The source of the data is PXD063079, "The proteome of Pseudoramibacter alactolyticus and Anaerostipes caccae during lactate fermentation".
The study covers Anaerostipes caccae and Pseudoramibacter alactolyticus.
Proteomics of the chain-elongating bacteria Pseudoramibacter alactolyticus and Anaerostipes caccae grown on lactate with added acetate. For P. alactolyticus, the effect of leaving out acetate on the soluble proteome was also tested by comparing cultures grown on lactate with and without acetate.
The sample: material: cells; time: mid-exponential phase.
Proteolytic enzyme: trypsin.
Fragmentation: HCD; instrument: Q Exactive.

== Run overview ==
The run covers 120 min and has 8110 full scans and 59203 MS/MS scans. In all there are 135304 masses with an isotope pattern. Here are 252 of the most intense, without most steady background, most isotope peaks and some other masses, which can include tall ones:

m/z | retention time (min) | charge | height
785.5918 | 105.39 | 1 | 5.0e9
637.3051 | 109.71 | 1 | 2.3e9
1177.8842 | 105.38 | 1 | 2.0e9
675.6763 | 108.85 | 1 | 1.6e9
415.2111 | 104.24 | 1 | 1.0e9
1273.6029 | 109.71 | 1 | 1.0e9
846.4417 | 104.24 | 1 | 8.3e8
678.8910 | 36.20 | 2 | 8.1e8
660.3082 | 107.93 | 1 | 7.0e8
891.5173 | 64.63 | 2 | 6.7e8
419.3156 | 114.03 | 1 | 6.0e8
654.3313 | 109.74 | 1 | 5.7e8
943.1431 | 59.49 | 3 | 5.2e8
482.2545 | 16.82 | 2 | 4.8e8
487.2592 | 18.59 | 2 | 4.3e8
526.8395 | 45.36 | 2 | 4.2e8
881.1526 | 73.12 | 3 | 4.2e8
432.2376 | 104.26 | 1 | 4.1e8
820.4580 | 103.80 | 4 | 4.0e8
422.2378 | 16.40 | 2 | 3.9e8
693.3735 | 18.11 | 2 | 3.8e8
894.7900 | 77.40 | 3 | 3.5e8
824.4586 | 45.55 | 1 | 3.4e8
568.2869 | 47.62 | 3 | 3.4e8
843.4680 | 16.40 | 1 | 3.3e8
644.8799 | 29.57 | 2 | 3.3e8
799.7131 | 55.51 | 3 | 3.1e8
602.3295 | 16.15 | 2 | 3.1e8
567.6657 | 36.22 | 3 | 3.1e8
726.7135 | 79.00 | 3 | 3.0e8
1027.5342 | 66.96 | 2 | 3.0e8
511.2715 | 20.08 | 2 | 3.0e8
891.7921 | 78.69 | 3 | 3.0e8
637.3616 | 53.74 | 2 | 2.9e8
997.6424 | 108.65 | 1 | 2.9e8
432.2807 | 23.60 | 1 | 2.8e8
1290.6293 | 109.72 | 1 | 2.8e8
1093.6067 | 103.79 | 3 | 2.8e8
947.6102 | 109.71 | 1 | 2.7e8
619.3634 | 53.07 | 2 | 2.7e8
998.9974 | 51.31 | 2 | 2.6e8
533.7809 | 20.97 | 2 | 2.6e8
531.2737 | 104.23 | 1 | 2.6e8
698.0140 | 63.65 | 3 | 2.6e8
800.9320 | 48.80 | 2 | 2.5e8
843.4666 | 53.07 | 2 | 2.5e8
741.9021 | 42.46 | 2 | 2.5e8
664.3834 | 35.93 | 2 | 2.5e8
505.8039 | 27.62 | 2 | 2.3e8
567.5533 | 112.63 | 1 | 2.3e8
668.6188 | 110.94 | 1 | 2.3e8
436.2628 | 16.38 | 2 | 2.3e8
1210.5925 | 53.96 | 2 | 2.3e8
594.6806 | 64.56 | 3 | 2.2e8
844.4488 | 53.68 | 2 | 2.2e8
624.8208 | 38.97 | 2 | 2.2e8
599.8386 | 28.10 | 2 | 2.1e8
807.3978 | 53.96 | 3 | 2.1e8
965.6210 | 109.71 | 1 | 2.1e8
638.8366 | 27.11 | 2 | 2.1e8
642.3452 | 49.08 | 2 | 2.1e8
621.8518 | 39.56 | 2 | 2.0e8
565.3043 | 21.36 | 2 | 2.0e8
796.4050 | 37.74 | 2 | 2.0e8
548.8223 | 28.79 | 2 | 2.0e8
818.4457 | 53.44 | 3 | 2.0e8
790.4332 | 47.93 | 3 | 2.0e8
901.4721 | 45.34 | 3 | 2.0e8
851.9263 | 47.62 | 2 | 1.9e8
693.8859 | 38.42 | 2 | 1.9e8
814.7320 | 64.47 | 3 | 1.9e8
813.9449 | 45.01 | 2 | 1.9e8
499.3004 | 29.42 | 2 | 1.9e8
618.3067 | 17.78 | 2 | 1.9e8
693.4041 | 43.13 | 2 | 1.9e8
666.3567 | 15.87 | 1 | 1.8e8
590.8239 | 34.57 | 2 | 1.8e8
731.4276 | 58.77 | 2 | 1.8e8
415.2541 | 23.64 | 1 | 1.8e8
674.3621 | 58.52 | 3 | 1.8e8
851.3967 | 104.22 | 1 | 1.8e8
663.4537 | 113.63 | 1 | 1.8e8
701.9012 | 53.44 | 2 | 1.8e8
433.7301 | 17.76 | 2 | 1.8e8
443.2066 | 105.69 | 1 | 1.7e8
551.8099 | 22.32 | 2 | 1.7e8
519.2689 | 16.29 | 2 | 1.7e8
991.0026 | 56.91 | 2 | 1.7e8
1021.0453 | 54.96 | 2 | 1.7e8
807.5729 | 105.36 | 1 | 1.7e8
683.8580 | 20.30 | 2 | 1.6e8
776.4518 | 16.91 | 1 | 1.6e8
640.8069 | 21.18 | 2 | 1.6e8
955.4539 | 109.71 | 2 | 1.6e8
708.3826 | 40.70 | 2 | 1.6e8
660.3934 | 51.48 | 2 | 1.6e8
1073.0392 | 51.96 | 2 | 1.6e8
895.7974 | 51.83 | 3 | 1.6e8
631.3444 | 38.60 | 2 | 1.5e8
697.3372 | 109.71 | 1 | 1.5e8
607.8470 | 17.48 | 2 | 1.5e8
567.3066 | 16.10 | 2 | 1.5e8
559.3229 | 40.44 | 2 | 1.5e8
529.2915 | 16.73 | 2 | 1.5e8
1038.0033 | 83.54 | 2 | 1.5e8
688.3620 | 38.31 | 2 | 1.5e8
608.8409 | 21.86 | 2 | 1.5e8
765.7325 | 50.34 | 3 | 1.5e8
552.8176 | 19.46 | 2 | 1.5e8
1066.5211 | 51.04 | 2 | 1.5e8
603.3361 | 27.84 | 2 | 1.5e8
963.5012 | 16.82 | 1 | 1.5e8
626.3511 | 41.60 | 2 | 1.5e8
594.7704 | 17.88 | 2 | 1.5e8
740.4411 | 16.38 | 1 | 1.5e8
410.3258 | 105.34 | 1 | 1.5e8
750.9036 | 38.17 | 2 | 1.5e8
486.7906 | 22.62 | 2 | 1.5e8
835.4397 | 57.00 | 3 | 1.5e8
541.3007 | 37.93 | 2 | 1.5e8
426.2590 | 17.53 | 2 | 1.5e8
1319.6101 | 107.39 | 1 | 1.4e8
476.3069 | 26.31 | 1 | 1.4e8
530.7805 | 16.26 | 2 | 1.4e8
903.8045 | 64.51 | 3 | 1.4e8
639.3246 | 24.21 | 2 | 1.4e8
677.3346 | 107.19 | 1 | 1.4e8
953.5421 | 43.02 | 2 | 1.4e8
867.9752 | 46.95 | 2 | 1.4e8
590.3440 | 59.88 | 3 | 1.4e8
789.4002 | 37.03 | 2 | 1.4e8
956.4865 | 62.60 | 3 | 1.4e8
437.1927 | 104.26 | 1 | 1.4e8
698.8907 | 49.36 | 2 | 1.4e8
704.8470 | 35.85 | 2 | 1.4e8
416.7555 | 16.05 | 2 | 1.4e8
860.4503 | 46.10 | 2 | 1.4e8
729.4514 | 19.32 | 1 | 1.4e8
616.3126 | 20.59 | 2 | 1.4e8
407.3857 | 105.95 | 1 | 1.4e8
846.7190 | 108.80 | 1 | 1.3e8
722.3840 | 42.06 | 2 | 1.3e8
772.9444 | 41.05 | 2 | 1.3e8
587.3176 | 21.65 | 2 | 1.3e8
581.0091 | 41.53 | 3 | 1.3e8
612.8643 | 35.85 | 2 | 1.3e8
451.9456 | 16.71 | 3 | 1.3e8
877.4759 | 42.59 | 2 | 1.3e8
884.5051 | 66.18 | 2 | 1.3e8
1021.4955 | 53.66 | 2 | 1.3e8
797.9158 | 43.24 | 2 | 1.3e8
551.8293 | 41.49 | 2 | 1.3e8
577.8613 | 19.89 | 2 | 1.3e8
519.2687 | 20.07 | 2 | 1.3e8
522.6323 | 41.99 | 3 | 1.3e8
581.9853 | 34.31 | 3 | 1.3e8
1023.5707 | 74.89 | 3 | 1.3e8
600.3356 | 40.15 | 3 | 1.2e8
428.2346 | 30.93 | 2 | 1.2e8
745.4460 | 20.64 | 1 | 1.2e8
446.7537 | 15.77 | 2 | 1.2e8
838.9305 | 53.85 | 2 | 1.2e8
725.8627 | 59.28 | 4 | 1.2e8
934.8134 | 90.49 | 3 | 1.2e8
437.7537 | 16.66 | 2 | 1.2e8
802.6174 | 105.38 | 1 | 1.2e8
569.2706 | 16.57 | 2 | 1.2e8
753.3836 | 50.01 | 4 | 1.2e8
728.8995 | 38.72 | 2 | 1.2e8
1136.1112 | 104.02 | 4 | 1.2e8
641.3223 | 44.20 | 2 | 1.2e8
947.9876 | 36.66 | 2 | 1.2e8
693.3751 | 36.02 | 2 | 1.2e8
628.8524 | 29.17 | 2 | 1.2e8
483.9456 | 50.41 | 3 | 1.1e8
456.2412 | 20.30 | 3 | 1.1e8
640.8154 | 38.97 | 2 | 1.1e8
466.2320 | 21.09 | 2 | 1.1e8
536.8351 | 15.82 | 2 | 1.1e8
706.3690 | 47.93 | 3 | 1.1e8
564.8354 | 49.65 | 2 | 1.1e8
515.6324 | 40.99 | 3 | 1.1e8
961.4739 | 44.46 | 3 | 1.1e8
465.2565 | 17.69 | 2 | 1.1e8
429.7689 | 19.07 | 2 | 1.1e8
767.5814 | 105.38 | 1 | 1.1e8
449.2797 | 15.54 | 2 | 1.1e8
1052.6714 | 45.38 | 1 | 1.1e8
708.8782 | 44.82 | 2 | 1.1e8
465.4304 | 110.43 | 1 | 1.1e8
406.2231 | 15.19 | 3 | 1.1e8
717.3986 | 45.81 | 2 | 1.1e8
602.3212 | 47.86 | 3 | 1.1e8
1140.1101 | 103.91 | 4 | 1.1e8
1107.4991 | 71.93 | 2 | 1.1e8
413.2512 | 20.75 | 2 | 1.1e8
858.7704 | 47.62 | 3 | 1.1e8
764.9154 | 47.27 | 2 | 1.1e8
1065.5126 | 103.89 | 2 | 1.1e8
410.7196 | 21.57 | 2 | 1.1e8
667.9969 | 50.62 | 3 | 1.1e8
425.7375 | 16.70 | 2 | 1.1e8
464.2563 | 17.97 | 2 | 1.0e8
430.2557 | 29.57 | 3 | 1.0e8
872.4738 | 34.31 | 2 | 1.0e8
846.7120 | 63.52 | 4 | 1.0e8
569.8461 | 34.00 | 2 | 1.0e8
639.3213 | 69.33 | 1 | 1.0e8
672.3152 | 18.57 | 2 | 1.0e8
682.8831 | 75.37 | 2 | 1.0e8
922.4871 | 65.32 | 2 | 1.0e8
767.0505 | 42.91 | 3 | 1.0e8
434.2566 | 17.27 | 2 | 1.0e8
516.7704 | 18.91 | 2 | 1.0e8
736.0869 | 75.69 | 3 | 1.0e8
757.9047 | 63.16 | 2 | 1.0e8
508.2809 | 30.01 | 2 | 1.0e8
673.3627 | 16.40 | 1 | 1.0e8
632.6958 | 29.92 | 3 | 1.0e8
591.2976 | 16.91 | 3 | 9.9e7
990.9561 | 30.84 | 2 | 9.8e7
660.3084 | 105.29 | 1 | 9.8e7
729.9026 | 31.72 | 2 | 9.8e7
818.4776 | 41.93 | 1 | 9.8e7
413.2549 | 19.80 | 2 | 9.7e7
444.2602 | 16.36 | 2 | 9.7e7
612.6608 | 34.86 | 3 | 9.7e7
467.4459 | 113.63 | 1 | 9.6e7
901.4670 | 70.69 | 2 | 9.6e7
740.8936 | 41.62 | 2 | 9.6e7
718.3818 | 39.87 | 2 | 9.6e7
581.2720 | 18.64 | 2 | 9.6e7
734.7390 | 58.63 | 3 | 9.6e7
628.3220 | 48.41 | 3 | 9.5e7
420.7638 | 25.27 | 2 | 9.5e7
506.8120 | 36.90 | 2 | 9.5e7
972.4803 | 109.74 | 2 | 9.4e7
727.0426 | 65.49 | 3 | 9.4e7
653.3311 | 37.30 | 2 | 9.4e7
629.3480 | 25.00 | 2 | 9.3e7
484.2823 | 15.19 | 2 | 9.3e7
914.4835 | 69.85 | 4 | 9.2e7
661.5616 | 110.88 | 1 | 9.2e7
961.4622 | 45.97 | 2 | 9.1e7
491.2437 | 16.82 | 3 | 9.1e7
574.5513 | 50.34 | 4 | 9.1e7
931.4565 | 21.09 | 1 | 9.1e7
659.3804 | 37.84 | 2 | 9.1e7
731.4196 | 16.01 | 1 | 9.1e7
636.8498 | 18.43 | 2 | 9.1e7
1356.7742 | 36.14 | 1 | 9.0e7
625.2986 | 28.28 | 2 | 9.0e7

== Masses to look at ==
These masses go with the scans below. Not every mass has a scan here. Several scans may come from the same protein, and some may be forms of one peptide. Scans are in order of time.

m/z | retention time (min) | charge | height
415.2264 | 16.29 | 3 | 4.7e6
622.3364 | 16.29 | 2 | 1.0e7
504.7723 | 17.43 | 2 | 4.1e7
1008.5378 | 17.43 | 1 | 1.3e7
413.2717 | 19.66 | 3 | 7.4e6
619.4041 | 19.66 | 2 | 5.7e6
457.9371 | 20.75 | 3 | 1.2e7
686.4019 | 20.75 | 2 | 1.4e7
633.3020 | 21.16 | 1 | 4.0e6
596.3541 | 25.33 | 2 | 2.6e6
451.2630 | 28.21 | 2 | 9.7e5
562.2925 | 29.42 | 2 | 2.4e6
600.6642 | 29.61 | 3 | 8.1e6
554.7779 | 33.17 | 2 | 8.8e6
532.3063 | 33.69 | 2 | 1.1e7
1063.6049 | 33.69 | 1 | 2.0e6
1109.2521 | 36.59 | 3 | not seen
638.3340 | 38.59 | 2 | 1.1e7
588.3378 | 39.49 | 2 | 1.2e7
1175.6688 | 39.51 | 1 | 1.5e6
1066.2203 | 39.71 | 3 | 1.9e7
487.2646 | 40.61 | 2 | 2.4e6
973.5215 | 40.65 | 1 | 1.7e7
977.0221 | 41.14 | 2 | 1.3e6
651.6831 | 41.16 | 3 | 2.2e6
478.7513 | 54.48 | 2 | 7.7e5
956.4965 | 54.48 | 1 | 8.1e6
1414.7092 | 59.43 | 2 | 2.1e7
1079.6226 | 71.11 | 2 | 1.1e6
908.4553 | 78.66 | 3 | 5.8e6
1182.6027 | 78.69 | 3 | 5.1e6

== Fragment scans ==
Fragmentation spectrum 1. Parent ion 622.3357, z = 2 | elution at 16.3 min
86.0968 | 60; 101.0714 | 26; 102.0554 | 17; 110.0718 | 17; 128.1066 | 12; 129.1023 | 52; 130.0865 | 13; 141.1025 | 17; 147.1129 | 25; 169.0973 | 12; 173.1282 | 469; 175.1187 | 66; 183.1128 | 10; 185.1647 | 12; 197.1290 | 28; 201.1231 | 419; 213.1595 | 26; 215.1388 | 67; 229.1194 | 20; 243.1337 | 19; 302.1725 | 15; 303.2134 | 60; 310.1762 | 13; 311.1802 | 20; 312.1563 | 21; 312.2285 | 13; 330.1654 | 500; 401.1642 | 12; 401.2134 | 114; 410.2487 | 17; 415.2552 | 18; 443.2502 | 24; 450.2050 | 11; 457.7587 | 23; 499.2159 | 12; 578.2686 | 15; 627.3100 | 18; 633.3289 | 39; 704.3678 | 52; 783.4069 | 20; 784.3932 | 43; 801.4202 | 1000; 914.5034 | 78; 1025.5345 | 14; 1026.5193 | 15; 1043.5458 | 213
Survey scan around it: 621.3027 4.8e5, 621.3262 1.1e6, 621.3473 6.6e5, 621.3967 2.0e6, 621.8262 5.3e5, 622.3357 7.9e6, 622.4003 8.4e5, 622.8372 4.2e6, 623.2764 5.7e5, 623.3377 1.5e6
ID: TVEIPASNEKR - almost certain
Assigned peaks: 801.4202 y7 | 330.1654 b3 | 173.1282 a2 | 201.1231 b2 | 1043.5458 y9 | 401.2134 y7++ | 914.5034 y8 | 215.1388 internal EI-CO | 175.1187 y1 | 303.2134 y2 | 86.0968 imm(L/I) | 704.3678 y6 | 784.3932 y7-NH3 | 633.3289 y5 | 443.2502 b4 | 457.7587 y8++ | 312.1563 b3-H2O | 229.1194 internal VE | 783.4069 y7-H2O | 243.1337 internal EI | 627.3100 internal PASNEK | 415.2552 a4 | 141.1025 internal PA-CO | 102.0554 imm(E) | 1026.5193 y9-NH3 | 302.1725 a3 | 1025.5345 y9-H2O | 499.2159 internal PASNE | 169.0973 internal PA | 183.1128 b2-H2O

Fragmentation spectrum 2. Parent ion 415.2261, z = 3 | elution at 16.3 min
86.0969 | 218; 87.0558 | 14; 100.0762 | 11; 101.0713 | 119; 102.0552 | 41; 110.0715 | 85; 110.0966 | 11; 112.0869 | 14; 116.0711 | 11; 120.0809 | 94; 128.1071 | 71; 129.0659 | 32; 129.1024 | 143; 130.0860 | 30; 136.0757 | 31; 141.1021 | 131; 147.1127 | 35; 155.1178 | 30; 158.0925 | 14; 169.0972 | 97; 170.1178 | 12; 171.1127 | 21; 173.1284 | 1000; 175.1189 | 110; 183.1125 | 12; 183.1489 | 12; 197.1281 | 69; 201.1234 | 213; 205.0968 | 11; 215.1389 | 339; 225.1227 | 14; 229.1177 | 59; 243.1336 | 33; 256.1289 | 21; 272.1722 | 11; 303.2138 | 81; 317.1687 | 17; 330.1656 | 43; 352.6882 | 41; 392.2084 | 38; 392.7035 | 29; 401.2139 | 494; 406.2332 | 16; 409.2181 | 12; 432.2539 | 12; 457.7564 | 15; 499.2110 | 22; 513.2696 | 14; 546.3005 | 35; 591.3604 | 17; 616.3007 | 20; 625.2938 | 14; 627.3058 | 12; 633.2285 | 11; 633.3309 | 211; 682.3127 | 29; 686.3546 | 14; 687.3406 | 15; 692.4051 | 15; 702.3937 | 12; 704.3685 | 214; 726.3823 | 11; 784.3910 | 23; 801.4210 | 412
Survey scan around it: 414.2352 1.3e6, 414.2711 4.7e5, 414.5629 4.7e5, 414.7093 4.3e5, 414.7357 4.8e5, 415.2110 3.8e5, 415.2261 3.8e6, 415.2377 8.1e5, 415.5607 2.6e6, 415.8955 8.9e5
The same neutral mass as scan 1, in a different charge state and at about the same time. The peaks in common include that scan's b3, y1, y2, y5, y6, y7, y7++ and y8++.
ID: TVEIPASNEKR - almost certain
Assigned peaks: 173.1284 a2 | 401.2139 y7++ | 801.4210 y7 | 215.1389 internal EI-CO | 86.0969 imm(L/I) | 704.3685 y6 | 201.1234 b2 | 633.3309 y5 | 141.1021 internal PA-CO | 175.1189 y1 | 169.0972 internal PA | 303.2138 y2 | 229.1177 internal VE | 330.1656 b3 | 102.0552 imm(E) | 352.6882 y6++ | 392.2084 y7-H2O++ | 546.3005 y4 | 243.1336 internal EI | 392.7035 y7-NH3++ | 784.3910 y7-NH3 | 499.2110 internal PASNE | 256.1289 internal PAS | 616.3007 y5-NH3 | 317.1687 y5++ | 457.7564 y8++ | 687.3406 y6-NH3 | 225.1227 internal EI-H2O | 87.0558 imm(N) | 158.0925 y1-NH3 | 513.2696 y9-H2O++ | 112.0869 imm(R-NH3) | 686.3546 y6-H2O | 627.3058 internal PASNEK | 432.2539 y3 | 183.1125 b2-H2O | 409.2181 precursor-H2O+++

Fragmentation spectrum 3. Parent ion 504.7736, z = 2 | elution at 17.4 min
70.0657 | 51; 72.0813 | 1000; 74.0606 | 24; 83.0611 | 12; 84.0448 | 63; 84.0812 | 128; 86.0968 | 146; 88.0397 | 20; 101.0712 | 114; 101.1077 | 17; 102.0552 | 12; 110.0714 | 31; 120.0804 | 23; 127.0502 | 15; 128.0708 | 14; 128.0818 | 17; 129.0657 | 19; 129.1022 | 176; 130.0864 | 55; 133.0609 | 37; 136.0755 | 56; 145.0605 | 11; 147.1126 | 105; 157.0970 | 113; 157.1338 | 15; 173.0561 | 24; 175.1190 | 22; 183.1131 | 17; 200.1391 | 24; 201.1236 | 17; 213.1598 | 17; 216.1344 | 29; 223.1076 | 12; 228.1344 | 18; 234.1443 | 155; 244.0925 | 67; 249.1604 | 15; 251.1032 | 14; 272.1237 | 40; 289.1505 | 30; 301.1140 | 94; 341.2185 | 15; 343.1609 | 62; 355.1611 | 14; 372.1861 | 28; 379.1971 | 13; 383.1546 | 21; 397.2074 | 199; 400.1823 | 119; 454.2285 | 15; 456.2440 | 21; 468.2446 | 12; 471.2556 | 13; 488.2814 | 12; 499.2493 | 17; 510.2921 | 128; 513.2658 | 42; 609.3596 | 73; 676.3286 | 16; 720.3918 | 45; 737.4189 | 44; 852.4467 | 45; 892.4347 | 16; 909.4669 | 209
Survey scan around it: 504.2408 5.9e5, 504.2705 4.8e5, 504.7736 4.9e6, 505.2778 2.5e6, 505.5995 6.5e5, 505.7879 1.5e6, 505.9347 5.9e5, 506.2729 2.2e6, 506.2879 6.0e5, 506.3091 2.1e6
ID: VGDQVIYSK - almost certain
Assigned peaks: 72.0813 imm(V) | 909.4669 y8 | 397.2074 y3 | 129.1022 a2 | 234.1443 y2 | 86.0968 imm(L/I) | 84.0812 imm(K-NH3) | 510.2921 y4 | 400.1823 b4 | 101.0712 imm(Q) | 157.0970 b2 | 147.1126 y1 | 301.1140 internal GDQ | 609.3596 y5 | 244.0925 internal DQ | 84.0448 imm(Q-NH3) | 343.1609 internal DQV | 136.0755 imm(Y) | 130.0864 y1-NH3 | 852.4467 y7 | 720.3918 y6-NH3 | 737.4189 y6 | 272.1237 b3 | 216.1344 y2-H2O | 372.1861 a4 | 200.1391 internal QV-CO | 173.0561 internal GD | 383.1546 b4-NH3 | 456.2440 internal DQVI | 88.0397 imm(D) | 228.1344 internal QV | 101.1077 imm(K) | 499.2493 b5 | 213.1598 internal VI | 892.4347 y8-NH3 | 341.2185 internal QVI | 251.1032 internal YS | 379.1971 y3-H2O | 471.2556 a5 | 223.1076 internal YS-CO | 145.0605 internal GD-CO

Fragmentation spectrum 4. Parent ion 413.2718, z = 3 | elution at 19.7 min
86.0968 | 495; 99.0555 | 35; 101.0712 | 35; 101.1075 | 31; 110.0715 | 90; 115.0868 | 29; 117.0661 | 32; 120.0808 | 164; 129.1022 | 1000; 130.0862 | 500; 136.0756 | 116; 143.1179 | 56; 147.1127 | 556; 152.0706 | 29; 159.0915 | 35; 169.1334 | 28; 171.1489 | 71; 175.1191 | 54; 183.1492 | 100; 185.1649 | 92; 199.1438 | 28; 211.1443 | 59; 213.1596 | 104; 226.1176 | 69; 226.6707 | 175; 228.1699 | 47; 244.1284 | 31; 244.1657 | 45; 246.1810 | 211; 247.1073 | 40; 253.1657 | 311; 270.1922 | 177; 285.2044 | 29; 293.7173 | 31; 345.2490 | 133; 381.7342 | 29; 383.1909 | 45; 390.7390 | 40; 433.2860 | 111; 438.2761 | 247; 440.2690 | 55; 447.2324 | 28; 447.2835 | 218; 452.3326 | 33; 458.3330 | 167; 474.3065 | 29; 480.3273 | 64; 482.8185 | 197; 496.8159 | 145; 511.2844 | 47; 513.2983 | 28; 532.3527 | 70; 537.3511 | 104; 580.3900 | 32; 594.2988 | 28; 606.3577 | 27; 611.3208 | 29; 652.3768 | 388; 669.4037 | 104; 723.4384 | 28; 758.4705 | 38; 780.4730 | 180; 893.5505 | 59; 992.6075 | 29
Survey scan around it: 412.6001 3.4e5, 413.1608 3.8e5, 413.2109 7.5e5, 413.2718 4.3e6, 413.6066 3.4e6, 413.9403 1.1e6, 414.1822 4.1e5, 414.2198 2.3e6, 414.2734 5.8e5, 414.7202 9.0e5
ID: LRPLGDKLVVK - almost certain
Assigned peaks: 129.1022 y1-H2O | 147.1127 y1 | 130.0862 y1-NH3 | 86.0968 imm(L/I) | 652.3768 b6 | 253.1657 b2-NH3 | 438.2761 b8-H2O++ | 447.2835 b8++ | 246.1810 y2 | 780.4730 b7 | 270.1922 b2 | 458.3330 y4 | 496.8159 b9++ | 345.2490 y3 | 213.1596 internal LV | 537.3511 b5 | 183.1492 internal PL-CO | 185.1649 internal LV-CO | 171.1489 internal VV-CO | 480.3273 b4 | 211.1443 internal PL | 893.5505 b8 | 175.1191 b3-H2O++ | 228.1699 y2-H2O | 511.2844 internal PLGDK | 383.1909 internal PLGD | 390.7390 b7++ | 758.4705 y7 | 452.3326 a4 | 293.7173 y5++ | 244.1284 internal DK | 101.1075 imm(K) | 285.2044 y5-NH3++ | 381.7342 b7-H2O++ | 199.1438 internal VV

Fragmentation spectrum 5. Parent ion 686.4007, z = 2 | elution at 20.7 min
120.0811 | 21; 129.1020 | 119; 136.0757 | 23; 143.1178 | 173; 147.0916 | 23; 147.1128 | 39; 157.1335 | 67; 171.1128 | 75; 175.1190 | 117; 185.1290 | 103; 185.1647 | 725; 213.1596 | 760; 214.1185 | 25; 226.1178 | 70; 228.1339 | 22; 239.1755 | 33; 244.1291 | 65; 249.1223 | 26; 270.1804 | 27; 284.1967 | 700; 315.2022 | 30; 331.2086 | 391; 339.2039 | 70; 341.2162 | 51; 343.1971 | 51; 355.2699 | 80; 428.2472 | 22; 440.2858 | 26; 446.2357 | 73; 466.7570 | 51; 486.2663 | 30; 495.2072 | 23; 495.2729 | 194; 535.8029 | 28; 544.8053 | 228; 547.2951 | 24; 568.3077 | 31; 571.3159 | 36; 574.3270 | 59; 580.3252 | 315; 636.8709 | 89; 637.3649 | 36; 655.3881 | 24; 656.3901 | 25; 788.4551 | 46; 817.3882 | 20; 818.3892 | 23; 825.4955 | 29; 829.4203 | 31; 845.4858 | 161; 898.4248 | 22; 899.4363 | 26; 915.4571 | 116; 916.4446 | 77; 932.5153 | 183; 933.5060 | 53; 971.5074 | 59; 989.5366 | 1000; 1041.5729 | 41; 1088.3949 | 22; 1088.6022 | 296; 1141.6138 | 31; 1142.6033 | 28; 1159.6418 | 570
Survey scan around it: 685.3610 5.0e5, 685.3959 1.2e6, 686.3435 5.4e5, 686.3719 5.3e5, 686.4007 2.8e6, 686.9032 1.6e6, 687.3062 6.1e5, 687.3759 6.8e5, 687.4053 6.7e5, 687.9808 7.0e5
ID: VIAVGSGEVIDGKK - almost certain
Assigned peaks: 989.5366 y10 | 213.1596 b2 | 185.1647 a2 | 284.1967 b3 | 1159.6418 y12 | 580.3252 y12++ | 1088.6022 y11 | 544.8053 y11++ | 495.2729 y10++ | 932.5153 y9 | 143.1178 internal AV-CO | 845.4858 y8 | 129.1020 y1-H2O | 185.1290 internal IA | 636.8709 y13++ | 171.1128 internal AV | 157.1335 internal IA-CO | 244.1291 internal VGS | 971.5074 y10-H2O | 466.7570 y9++ | 788.4551 y7 | 147.1128 y1 | 571.3159 y12-H2O++ | 1141.6138 y12-H2O | 315.2022 y3-NH3 | 486.2663 y10-H2O++ | 1142.6033 y12-NH3 | 535.8029 y11-H2O++ | 440.2858 b5 | 228.1339 internal AVG

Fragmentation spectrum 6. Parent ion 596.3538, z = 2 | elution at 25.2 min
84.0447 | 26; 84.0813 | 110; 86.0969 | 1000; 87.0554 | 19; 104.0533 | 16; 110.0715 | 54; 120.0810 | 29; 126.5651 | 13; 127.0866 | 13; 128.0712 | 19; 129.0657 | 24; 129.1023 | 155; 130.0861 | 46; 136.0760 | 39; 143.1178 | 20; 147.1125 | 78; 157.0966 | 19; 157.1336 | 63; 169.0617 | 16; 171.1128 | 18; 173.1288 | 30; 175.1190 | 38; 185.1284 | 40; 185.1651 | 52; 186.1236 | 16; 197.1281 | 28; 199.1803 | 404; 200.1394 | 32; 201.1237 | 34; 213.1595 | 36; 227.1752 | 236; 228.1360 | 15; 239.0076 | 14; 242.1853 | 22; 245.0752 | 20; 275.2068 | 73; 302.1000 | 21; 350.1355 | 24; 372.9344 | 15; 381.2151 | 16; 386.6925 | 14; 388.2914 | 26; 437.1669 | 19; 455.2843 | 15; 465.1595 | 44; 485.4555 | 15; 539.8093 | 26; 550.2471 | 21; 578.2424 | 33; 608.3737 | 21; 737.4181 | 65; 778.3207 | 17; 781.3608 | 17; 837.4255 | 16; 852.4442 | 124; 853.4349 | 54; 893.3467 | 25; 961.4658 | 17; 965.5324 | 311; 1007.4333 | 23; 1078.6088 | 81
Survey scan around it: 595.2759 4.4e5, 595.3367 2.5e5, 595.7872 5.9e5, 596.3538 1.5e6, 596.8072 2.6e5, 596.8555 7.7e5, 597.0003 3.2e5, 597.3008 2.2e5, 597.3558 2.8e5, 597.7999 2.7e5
ID: ILLDEGYIKK - almost certain
Assigned peaks: 86.0969 imm(L/I) | 199.1803 a2 | 965.5324 y8 | 227.1752 b2 | 129.1023 y1-H2O | 852.4442 y7 | 84.0813 imm(K-NH3) | 1078.6088 y9 | 147.1125 y1 | 275.2068 y2 | 737.4181 y6 | 130.0861 y1-NH3 | 465.1595 internal DEGY | 136.0760 imm(Y) | 388.2914 y3 | 84.0447 imm(E-H2O) | 539.8093 y9++ | 350.1355 internal EGY | 242.1853 internal IK | 608.3737 y5 | 302.1000 internal DEG | 245.0752 internal DE | 455.2843 b4

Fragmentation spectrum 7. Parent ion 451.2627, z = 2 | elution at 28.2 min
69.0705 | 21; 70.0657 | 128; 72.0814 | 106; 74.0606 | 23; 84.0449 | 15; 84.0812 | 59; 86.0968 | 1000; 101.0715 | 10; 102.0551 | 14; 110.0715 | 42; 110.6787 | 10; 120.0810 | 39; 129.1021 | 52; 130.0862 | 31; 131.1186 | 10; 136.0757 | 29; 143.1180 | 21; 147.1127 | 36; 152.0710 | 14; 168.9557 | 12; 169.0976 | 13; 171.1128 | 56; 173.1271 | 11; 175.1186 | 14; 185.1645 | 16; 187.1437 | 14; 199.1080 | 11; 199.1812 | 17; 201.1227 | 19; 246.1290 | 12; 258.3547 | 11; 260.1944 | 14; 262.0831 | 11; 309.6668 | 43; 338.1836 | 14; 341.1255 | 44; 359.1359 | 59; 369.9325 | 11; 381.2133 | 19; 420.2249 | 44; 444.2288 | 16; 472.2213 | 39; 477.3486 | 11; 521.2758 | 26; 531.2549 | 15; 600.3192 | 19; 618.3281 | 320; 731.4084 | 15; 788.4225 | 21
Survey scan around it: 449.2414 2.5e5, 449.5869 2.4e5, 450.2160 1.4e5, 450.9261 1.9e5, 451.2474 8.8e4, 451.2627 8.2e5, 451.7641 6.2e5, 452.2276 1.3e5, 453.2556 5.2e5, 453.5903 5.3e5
ID: LGIPTC[Carbamidomethyl]LK - almost certain
Assigned peaks: 86.0968 imm(L/I) | 618.3281 y5 | 70.0657 imm(P) | 84.0812 imm(K-NH3) | 359.1359 internal PTC[Carbamidomethyl] | 171.1128 b2 | 129.1021 y1-H2O | 341.1255 internal PTC[Carbamidomethyl]-H2O | 420.2249 y3 | 309.6668 y5++ | 472.2213 internal IPTC[Carbamidomethyl] | 147.1127 y1 | 130.0862 y1-NH3 | 521.2758 y4 | 74.0606 imm(T) | 788.4225 y7 | 143.1180 a2 | 600.3192 y5-H2O | 731.4084 y6 | 260.1944 y2 | 262.0831 internal TC[Carbamidomethyl] | 199.1080 internal PT

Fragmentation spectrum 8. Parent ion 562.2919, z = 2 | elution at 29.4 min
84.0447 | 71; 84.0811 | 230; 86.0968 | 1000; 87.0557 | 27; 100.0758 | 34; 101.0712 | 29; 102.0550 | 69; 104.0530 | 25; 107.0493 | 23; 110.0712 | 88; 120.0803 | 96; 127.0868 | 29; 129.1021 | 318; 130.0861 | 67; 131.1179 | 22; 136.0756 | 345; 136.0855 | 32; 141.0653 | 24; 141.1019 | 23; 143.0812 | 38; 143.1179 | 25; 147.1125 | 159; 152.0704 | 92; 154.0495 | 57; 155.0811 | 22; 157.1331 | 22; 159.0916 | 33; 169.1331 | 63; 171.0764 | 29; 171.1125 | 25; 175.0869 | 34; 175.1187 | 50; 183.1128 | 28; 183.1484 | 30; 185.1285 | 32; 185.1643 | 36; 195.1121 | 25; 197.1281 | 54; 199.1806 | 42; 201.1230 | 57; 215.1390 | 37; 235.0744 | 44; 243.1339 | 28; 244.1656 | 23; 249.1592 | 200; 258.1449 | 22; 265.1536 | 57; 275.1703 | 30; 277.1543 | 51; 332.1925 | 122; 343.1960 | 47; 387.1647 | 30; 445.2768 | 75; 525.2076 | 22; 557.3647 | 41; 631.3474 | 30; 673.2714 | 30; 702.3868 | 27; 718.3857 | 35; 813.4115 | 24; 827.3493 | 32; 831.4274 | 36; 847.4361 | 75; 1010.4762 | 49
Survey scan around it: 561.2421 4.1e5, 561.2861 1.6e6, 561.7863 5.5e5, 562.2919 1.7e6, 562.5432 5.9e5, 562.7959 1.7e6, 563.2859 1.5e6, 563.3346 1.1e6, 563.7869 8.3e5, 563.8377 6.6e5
ID: LYESWQK[Acetyl]K - highly likely
Assigned peaks: 86.0968 imm(L/I) | 136.0756 imm(Y) | 129.1021 y1-H2O | 84.0811 imm(K-NH3) | 249.1592 a2 | 147.1125 y1 | 847.4361 y6 | 445.2768 y3 | 84.0447 imm(E-H2O) | 102.0550 imm(E) | 130.0861 y1-NH3 | 277.1543 b2 | 718.3857 y5 | 159.0916 imm(W) | 631.3474 y4 | 101.0712 imm(Q) | 143.1179 imm(K(ac))

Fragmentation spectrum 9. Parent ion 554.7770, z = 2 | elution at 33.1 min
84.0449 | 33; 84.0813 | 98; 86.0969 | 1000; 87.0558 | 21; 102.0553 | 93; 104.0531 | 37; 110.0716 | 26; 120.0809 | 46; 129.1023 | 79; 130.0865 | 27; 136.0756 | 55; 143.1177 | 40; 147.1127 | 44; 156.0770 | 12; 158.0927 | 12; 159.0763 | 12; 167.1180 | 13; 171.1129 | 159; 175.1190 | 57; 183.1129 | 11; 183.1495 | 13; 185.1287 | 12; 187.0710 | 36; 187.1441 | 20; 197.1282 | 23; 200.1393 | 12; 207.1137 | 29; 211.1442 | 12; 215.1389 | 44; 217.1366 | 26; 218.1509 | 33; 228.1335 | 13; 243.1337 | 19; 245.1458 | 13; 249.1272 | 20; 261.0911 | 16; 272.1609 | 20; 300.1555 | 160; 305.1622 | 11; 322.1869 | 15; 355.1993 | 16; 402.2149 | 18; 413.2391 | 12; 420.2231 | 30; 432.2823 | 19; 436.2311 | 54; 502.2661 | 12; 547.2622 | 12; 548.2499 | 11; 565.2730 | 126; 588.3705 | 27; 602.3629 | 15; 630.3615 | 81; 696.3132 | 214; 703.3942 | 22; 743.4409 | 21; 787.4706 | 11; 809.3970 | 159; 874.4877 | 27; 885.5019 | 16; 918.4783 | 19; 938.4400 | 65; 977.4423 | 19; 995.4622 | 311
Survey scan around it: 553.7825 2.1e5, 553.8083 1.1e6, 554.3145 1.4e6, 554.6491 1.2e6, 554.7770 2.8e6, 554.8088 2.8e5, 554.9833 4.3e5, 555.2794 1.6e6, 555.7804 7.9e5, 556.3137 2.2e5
ID: not identified

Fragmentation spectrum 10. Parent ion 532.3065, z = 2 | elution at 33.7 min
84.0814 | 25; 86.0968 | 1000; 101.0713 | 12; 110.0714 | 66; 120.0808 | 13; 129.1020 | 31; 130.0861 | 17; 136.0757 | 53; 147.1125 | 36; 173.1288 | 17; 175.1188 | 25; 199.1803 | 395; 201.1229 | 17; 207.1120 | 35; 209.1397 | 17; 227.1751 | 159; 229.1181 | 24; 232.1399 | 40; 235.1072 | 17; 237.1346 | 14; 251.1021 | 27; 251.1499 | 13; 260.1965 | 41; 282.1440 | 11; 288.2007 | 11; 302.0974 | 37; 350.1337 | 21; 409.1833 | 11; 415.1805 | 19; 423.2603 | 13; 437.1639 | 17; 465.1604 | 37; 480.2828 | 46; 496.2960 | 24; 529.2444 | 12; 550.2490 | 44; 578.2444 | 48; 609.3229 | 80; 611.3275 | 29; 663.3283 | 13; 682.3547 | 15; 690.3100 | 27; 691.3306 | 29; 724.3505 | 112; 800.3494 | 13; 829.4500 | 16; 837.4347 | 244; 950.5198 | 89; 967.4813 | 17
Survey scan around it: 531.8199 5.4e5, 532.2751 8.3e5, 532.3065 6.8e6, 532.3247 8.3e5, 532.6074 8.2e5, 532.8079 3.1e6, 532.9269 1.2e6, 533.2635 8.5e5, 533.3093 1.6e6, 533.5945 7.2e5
Compared with scan 6, the neutral mass is about 128.09 Da lighter. Shared peaks include that scan's b2 and y1. Shifted by that mass: that scan's y3 to 260.1965 (y2 here), y5 to 480.2828 (y4 here), y6 to 609.3229 (y5 here), y7 to 724.3505 (y6 here), y8 to 837.4347 (y7 here).
ID: ILLDEGYIK - almost certain
Assigned peaks: 86.0968 imm(L/I) | 199.1803 a2 | 837.4347 y7 | 227.1751 b2 | 724.3505 y6 | 950.5198 y8 | 609.3229 y5 | 136.0757 imm(Y) | 480.2828 y4 | 260.1965 y2 | 465.1604 internal DEGY | 302.0974 internal DEG | 147.1125 y1 | 129.1020 y1-H2O | 84.0814 imm(K-NH3) | 229.1181 internal LD | 350.1337 internal EGY | 415.1805 internal LDEG | 201.1229 internal LD-CO | 130.0861 y1-NH3 | 423.2603 y3

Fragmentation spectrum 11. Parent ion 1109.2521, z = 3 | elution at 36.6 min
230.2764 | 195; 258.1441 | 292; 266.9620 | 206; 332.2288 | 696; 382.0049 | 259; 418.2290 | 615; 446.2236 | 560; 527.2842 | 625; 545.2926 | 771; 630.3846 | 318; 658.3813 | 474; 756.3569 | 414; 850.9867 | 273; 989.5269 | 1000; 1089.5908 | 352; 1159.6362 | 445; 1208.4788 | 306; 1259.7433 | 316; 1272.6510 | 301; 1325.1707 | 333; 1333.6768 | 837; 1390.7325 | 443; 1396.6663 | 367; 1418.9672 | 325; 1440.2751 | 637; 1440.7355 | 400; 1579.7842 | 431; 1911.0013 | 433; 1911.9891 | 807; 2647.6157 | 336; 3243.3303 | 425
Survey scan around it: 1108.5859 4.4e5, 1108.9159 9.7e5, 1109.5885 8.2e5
ID: TSSGIVLPDSAQEKPQQGEVIAVGSGEVIDGKK as its M+2 isotope - about even
Assigned peaks: 989.5269 y10 | 1333.6768 y26++ | 1911.9891 y19 13C | 545.2926 b6 | 332.2288 y3 | 527.2842 b6-H2O | 418.2290 a5 | 446.2236 b5 | 658.3813 b7 | 1159.6362 y12 | 1911.0013 y19 | 1325.1707 y26-NH3++ | 630.3846 a7 | 258.1441 internal EK

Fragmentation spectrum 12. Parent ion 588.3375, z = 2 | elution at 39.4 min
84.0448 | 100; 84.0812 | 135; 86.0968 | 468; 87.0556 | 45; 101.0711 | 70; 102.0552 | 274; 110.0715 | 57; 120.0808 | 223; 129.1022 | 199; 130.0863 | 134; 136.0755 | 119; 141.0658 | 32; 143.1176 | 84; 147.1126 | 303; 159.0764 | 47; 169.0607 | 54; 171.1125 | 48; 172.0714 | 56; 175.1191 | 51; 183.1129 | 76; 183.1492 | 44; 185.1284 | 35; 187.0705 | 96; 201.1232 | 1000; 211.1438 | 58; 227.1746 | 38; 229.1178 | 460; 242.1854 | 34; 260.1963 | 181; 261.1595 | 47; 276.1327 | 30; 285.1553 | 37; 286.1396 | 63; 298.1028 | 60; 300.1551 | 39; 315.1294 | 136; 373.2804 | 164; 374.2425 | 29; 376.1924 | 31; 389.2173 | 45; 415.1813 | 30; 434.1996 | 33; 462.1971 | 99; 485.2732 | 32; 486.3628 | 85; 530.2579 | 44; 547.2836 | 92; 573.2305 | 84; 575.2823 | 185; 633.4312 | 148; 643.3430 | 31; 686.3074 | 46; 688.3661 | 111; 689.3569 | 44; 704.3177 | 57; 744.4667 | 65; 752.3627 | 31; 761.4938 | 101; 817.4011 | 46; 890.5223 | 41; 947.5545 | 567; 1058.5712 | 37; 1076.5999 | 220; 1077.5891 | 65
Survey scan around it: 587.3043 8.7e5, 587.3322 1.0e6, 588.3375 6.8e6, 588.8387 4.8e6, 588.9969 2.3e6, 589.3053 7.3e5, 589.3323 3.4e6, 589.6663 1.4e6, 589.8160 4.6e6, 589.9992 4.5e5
ID: VEGEQFLIIK - almost certain
Assigned peaks: 201.1232 a2 | 947.5545 y8 | 86.0968 imm(L/I) | 229.1178 b2 | 147.1126 y1 | 102.0552 imm(E) | 120.0808 imm(F) | 1076.5999 y9 | 129.1022 y1-H2O | 260.1963 y2 | 373.2804 y3 | 633.4312 y5 | 315.1294 internal GEQ | 84.0812 imm(K-NH3) | 130.0863 y1-NH3 | 761.4938 y6 | 84.0448 imm(E-H2O) | 462.1971 internal GEQF | 187.0705 internal EG | 486.3628 y4 | 101.0711 imm(Q) | 744.4667 y6-NH3 | 286.1396 b3 | 169.0607 internal EG-H2O | 261.1595 internal FL | 159.0764 internal EG-CO | 389.2173 internal QFL | 227.1746 internal LI | 242.1854 y2-H2O | 276.1327 internal QF | 415.1813 b4 | 374.2425 internal FLI

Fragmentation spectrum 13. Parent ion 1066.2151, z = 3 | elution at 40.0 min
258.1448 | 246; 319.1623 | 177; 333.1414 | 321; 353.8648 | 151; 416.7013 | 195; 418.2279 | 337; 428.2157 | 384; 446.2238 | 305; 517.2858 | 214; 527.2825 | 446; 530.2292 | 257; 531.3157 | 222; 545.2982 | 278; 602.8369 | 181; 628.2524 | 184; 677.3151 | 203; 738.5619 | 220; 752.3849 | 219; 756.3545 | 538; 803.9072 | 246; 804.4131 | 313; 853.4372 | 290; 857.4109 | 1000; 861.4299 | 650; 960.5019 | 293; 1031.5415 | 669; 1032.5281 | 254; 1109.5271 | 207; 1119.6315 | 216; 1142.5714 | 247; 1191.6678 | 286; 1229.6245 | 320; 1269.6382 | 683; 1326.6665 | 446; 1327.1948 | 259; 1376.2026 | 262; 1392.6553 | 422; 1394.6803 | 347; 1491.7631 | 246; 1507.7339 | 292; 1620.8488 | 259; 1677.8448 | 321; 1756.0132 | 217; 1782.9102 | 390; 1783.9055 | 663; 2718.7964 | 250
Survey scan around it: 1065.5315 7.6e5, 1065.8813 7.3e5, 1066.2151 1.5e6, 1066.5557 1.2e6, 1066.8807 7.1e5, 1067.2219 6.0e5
ID: TSSGIVLPDSAQEKPQQ[Deamidated]GEVIAVGSGEVIDGK - less likely; else TSSGIVLPDSAQEKPQ[Deamidated]QGEVIAVGSGEVIDGK - less likely; else TSSGIVLPDSAQEKPQQGEVIAVGSGEVIDGK as its M+1 isotope - less likely; else TSSGIVLPDSAQ[Deamidated]EKPQQGEVIAVGSGEVIDGK - less likely
Assigned peaks under the best match: 1031.5415 y11 | 1783.9055 y18 | 861.4299 y9 | 1326.6665 y26++ | 527.2825 b6-H2O | 428.2157 b5-H2O | 418.2279 a5 | 333.1414 b4 | 804.4131 y8 | 446.2238 b5 | 960.5019 y10 | 545.2982 b6 | 1376.2026 y27++ | 1620.8488 b16-H2O | 1032.5281 y31+++ | 258.1448 internal SGI | 531.3157 y5 | 319.1623 y3

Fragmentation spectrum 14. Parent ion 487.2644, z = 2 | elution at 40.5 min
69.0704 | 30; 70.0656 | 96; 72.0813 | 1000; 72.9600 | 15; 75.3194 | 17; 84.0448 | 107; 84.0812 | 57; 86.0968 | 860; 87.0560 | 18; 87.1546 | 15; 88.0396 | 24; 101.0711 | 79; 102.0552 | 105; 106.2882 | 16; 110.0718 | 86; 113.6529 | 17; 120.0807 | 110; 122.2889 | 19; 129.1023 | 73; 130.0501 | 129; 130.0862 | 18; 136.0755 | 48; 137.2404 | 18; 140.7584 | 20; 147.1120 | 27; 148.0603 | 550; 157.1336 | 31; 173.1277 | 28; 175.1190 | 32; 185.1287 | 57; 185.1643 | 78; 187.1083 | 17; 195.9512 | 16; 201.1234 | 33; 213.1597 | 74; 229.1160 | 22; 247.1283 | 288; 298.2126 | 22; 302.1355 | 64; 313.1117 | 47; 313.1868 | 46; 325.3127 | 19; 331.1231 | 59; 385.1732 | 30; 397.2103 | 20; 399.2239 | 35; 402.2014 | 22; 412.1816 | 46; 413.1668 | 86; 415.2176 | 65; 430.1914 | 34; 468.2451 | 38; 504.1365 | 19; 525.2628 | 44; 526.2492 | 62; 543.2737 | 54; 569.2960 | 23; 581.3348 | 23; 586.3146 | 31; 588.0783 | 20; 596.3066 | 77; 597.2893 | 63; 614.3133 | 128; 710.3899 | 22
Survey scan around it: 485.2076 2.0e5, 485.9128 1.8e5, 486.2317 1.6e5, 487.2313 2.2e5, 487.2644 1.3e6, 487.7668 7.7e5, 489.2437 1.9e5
ID: QSDVLAIVE - almost certain
Assigned peaks: 72.0813 imm(V) | 86.0968 imm(L/I) | 148.0603 y1 | 247.1283 y2 | 130.0501 y1-H2O | 614.3133 b6 | 84.0448 imm(E-H2O) | 102.0552 imm(E) | 413.1668 b4-NH3 | 101.0711 a1 | 185.1643 internal VL-CO | 596.3066 b6-H2O | 213.1597 internal VL | 415.2176 internal SDVL | 302.1355 internal SDV | 597.2893 b6-NH3 | 526.2492 b5-NH3 | 331.1231 b3 | 185.1287 internal LA | 543.2737 b5 | 313.1117 b3-H2O | 412.1816 b4-H2O | 525.2628 b5-H2O | 399.2239 internal DVLA | 430.1914 b4 | 157.1336 internal LA-CO | 586.3146 a6 | 88.0396 imm(D) | 229.1160 y2-H2O | 298.2126 internal LAI

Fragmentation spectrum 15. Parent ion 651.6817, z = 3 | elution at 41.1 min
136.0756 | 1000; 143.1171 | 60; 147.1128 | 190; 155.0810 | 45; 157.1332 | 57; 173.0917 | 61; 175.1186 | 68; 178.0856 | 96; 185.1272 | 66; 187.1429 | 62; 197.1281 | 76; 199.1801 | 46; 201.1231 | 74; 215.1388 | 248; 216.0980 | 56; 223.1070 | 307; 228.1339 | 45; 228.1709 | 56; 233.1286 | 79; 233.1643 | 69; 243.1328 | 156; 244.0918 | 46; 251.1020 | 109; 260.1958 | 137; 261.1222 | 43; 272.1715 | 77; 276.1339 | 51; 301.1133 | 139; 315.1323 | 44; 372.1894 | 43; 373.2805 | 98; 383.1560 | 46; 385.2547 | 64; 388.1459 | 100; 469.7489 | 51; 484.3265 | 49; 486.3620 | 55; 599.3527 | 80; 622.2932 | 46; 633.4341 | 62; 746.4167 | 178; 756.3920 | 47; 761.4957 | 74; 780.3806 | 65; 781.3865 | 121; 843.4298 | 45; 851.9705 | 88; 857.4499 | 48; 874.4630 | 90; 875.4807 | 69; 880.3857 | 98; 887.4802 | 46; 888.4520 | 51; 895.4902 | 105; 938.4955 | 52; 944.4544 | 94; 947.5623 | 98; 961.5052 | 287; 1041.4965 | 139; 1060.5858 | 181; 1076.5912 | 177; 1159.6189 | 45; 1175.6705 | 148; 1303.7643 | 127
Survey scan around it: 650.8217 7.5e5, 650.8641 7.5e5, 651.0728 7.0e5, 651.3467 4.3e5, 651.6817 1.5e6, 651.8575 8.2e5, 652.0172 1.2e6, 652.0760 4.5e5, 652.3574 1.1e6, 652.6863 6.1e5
Against scan 12, this peptide measures about 777.36 Da heavier. Recurring here: scan 12's y1, y2, y3, y4, y5, y6, y8 and y9.
ID: YSGNEVKVEGEQFLIIK - almost certain
Assigned peaks: 136.0756 imm(Y) | 223.1070 a2 | 147.1128 y1 | 1076.5912 y9 | 1175.6705 y10 | 301.1133 internal GNE | 260.1958 y2 | 1303.7643 y11 | 251.1020 b2 | 895.4902 y16++ | 388.1459 internal SGNE | 373.2805 y3 | 947.5623 y8 | 851.9705 y15++ | 761.4957 y6 | 187.1429 y3++ | 633.4341 y5 | 228.1709 internal VK | 216.0980 internal NE-CO | 486.3620 y4 | 276.1339 internal QF | 244.0918 internal NE | 315.1323 internal GEQ

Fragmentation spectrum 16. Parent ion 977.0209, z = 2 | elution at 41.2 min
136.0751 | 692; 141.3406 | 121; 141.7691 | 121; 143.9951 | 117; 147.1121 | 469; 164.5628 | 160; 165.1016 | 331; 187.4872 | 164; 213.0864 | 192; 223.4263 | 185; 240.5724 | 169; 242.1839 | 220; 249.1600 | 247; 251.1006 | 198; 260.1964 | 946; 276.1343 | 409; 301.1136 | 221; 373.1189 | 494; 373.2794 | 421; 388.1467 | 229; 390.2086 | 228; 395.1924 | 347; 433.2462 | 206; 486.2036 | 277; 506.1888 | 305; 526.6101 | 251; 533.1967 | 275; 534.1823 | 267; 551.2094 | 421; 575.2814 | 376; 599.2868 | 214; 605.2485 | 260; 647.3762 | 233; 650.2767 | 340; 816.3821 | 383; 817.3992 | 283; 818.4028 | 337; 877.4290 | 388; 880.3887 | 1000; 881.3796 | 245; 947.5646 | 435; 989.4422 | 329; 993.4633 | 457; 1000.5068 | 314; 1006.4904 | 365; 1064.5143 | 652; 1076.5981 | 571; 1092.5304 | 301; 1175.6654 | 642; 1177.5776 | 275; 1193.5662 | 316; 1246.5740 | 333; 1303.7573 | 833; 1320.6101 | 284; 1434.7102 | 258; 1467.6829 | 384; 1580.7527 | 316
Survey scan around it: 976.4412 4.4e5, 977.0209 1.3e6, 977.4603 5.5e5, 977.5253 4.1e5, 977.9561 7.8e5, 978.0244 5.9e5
The same neutral mass as scan 15, in a different charge state and at about the same time. Shared peaks include that scan's b2, y1, y2, y3, y8, y9, y10 and y11.
ID: YSGNEVKVEGEQFLIIK - almost certain
Assigned peaks: 260.1964 y2 | 1303.7573 y11 | 136.0751 imm(Y) | 1175.6654 y10 | 1076.5981 y9 | 147.1121 y1 | 947.5646 y8 | 551.2094 b5 | 373.2794 y3 | 276.1343 internal QF | 877.4290 b8 | 1467.6829 b13 | 1006.4904 b9 | 650.2767 b6 | 989.4422 b9-NH3 | 1580.7527 b14 | 1320.6101 b12 | 533.1967 b5-H2O | 534.1823 b5-NH3 | 388.1467 internal SGNE | 301.1136 internal GNE | 242.1839 y2-H2O | 251.1006 b2

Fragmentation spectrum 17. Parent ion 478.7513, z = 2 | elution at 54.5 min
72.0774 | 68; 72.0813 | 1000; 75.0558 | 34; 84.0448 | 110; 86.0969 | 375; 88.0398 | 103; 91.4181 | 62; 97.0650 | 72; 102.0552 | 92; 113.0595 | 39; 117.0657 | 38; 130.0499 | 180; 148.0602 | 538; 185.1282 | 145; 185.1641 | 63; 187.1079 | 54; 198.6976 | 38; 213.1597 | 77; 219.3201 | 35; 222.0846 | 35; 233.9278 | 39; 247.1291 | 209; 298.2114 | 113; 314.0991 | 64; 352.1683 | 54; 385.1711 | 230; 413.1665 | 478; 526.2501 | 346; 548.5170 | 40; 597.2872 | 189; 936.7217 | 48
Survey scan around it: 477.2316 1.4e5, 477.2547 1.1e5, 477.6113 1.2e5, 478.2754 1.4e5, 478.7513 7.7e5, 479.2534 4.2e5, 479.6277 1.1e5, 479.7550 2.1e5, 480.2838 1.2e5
Compared with scan 14, this peptide measures about 17.03 Da lighter. Recurring here: scan 14's y1 and y2. Moved by the same mass: that scan's b3 to 314.0991, b4 to 413.1665, b5 to 526.2501, b6 to 597.2872.
ID: [Gln->pyro-Glu]-QSDVLAIVE - almost certain
Assigned peaks: 72.0813 imm(V) | 148.0602 y1 | 413.1665 b4 | 86.0969 imm(L/I) | 526.2501 b5 | 385.1711 a4 | 247.1291 y2 | 597.2872 b6 | 130.0499 y1-H2O | 185.1282 internal LA | 298.2114 internal LAI | 84.0448 a1 | 88.0398 imm(D) | 102.0552 imm(E) | 213.1597 internal VL | 314.0991 b3 | 185.1641 internal VL-CO

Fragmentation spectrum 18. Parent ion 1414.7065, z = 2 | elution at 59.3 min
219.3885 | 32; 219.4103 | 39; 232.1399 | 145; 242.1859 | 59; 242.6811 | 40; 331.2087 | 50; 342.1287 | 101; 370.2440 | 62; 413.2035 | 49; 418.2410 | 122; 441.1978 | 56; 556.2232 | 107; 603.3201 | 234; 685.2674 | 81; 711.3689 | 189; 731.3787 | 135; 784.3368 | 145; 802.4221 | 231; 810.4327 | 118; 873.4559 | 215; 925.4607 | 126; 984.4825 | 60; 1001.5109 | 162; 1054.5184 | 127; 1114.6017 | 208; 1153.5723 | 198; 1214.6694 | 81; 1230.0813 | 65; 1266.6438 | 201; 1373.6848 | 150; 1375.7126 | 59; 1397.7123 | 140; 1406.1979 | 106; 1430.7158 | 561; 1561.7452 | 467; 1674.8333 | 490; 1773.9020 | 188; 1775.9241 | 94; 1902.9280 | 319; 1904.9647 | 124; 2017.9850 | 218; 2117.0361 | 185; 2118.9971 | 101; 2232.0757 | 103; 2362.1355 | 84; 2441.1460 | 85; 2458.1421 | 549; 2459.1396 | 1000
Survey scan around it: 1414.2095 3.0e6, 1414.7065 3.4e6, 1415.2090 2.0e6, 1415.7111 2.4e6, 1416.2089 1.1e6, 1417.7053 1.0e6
ID: no reliable match

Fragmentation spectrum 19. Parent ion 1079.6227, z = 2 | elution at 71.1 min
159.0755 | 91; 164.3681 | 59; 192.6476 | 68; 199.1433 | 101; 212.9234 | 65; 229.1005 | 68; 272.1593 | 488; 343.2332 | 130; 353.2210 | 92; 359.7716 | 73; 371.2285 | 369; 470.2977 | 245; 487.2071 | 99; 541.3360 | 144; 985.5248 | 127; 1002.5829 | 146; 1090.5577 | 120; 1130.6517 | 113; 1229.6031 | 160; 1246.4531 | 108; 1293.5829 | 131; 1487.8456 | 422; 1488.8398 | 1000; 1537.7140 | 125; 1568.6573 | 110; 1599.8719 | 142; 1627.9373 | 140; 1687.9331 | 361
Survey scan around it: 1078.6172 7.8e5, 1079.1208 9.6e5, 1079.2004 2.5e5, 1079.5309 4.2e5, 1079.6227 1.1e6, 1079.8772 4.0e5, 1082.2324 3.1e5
ID: none found

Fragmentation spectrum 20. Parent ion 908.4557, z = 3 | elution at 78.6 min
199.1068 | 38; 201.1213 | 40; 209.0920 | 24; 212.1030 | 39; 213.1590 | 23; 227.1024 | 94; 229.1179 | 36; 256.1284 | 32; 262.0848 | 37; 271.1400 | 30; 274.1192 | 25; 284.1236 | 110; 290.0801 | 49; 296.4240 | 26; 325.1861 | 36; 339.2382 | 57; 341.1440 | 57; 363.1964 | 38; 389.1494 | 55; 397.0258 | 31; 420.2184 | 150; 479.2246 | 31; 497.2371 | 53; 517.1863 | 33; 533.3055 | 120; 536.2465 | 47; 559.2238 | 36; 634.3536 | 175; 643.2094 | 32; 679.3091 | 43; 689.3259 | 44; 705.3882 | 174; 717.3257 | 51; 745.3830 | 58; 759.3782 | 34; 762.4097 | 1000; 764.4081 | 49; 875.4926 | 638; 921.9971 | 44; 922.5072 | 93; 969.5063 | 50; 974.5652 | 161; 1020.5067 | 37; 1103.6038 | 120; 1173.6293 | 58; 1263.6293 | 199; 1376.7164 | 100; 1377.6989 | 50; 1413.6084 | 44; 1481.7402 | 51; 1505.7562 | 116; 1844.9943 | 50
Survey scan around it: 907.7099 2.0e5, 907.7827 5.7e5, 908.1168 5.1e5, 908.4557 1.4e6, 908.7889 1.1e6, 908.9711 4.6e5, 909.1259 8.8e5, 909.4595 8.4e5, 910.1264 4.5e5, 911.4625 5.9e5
ID: FDAYSM[Oxidation]IILQ[Deamidated]FIISWKQPAPSSY as its M+1 isotope - less likely; else FDAYSM[Oxidation]IILQFIISWKQPAPSSY as its M+2 isotope - less likely
Assigned peaks under the best match: 762.4097 y13++ | 1263.6293 y11 | 1505.7562 y13-H2O | 1376.7164 y12 | 256.1284 internal APS

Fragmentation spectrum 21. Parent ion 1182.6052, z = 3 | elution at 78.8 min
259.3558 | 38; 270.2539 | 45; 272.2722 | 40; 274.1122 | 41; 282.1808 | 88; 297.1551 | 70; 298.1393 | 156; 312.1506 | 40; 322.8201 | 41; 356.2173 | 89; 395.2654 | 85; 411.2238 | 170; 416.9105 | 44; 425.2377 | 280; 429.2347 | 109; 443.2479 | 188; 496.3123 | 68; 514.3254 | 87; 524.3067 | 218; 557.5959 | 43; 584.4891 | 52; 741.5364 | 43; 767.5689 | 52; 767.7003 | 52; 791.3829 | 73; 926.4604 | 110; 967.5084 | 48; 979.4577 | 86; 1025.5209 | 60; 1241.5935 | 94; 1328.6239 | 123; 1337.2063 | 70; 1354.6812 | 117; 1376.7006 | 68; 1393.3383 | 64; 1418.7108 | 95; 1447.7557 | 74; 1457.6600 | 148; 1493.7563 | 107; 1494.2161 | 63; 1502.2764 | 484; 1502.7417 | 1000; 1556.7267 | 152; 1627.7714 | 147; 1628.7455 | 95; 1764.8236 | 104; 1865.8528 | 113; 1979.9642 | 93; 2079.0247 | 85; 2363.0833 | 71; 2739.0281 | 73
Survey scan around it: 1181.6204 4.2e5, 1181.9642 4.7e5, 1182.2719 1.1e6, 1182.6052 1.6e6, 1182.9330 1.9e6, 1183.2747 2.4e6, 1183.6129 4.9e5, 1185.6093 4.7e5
ID: LIESVPAGATAATGLDVLTHAVESYVSTGNNPFSR as its M+1 isotope - highly likely
Assigned peaks: 425.2377 b4-H2O | 524.3067 b5-H2O | 443.2479 b4 | 1556.7267 y14 | 1457.6600 y13 | 1627.7714 y15 | 1328.6239 y12 | 1865.8528 y17 | 429.2347 internal IESV | 1764.8236 y16 | 1241.5935 y11 | 356.2173 b3 | 979.4577 y9 | 791.3829 y7 | 297.1551 internal PAGA

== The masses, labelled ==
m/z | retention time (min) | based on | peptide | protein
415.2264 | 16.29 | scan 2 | TVEIPASNEKR | rpsH
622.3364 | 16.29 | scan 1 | TVEIPASNEKR | rpsH
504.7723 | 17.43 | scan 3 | VGDQVIYSK | groS
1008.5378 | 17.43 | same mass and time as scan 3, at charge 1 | VGDQVIYSK | groS
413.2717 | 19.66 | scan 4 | LRPLGDKLVVK | groS
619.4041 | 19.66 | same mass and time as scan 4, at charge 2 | LRPLGDKLVVK | groS
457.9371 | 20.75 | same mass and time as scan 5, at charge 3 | VIAVGSGEVIDGKK | groS
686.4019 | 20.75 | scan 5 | VIAVGSGEVIDGKK | groS
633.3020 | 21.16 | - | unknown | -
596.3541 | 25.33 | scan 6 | ILLDEGYIKK | rpsH
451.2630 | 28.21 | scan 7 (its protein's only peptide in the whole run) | LGIPTC[Carbamidomethyl]LK | Alcohol dehydrogenase, iron-dependent (E6MGT4) (rests on one peptide)
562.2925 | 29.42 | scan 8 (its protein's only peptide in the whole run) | LYESWQK[Acetyl]K | Uncharacterized protein (B0MC78) (rests on one peptide)
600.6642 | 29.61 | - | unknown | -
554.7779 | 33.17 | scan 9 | unknown | -
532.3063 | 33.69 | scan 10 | ILLDEGYIK | rpsH
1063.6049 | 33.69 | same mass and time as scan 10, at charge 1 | ILLDEGYIK | rpsH
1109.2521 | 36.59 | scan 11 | TSSGIVLPDSAQEKPQQGEVIAVGSGEVIDGKK as its M+2 isotope (uncertain) | groS, if the peptide is right
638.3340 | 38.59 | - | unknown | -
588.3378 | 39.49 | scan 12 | VEGEQFLIIK | groS
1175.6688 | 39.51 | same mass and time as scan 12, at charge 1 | VEGEQFLIIK | groS
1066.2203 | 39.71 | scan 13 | TSSGIVLPDSAQEKPQQ[Deamidated]GEVIAVGSGEVIDGK (only a guess) | groS, if the peptide is right
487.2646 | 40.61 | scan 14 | QSDVLAIVE | groS
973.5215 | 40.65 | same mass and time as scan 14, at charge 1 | QSDVLAIVE | groS
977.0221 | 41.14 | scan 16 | YSGNEVKVEGEQFLIIK | groS
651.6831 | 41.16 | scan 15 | YSGNEVKVEGEQFLIIK | groS
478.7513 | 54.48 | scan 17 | [Gln->pyro-Glu]-QSDVLAIVE | groS
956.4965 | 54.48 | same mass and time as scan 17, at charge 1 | [Gln->pyro-Glu]-QSDVLAIVE | groS
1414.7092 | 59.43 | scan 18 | unknown | -
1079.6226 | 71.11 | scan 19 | unknown | -
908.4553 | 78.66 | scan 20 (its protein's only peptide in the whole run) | FDAYSM[Oxidation]IILQ[Deamidated]FIISWKQPAPSSY as its M+1 isotope (only a guess) | Uncharacterized protein (B0MC78), if the peptide is right (rests on one peptide)
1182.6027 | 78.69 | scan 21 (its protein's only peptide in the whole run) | LIESVPAGATAATGLDVLTHAVESYVSTGNNPFSR as its M+1 isotope | Alcohol dehydrogenase, iron-dependent (E6MGT4) (rests on one peptide)

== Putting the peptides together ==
- Scans 1, 2, 6 and 10: 3 peptides of Small ribosomal subunit protein uS8 (rpsH, E6MHL2). These scans cover residues 24-34 and 39-48 of its 132 residues.
- Scans 3, 4, 5, 12, 14, 15, 16 and 17: 6 peptides of Co-chaperonin GroES (groS, E6MF27). These scans cover residues 3-13, 40-53 and 60-94 of its 94 residues. Scans 11 and 13 may belong here too.
- Scans 7 and 21: 2 peptides of Alcohol dehydrogenase, iron-dependent (HMP0721_1217, E6MGT4). These scans cover residues 175-209 and 330-337 of its 389 residues.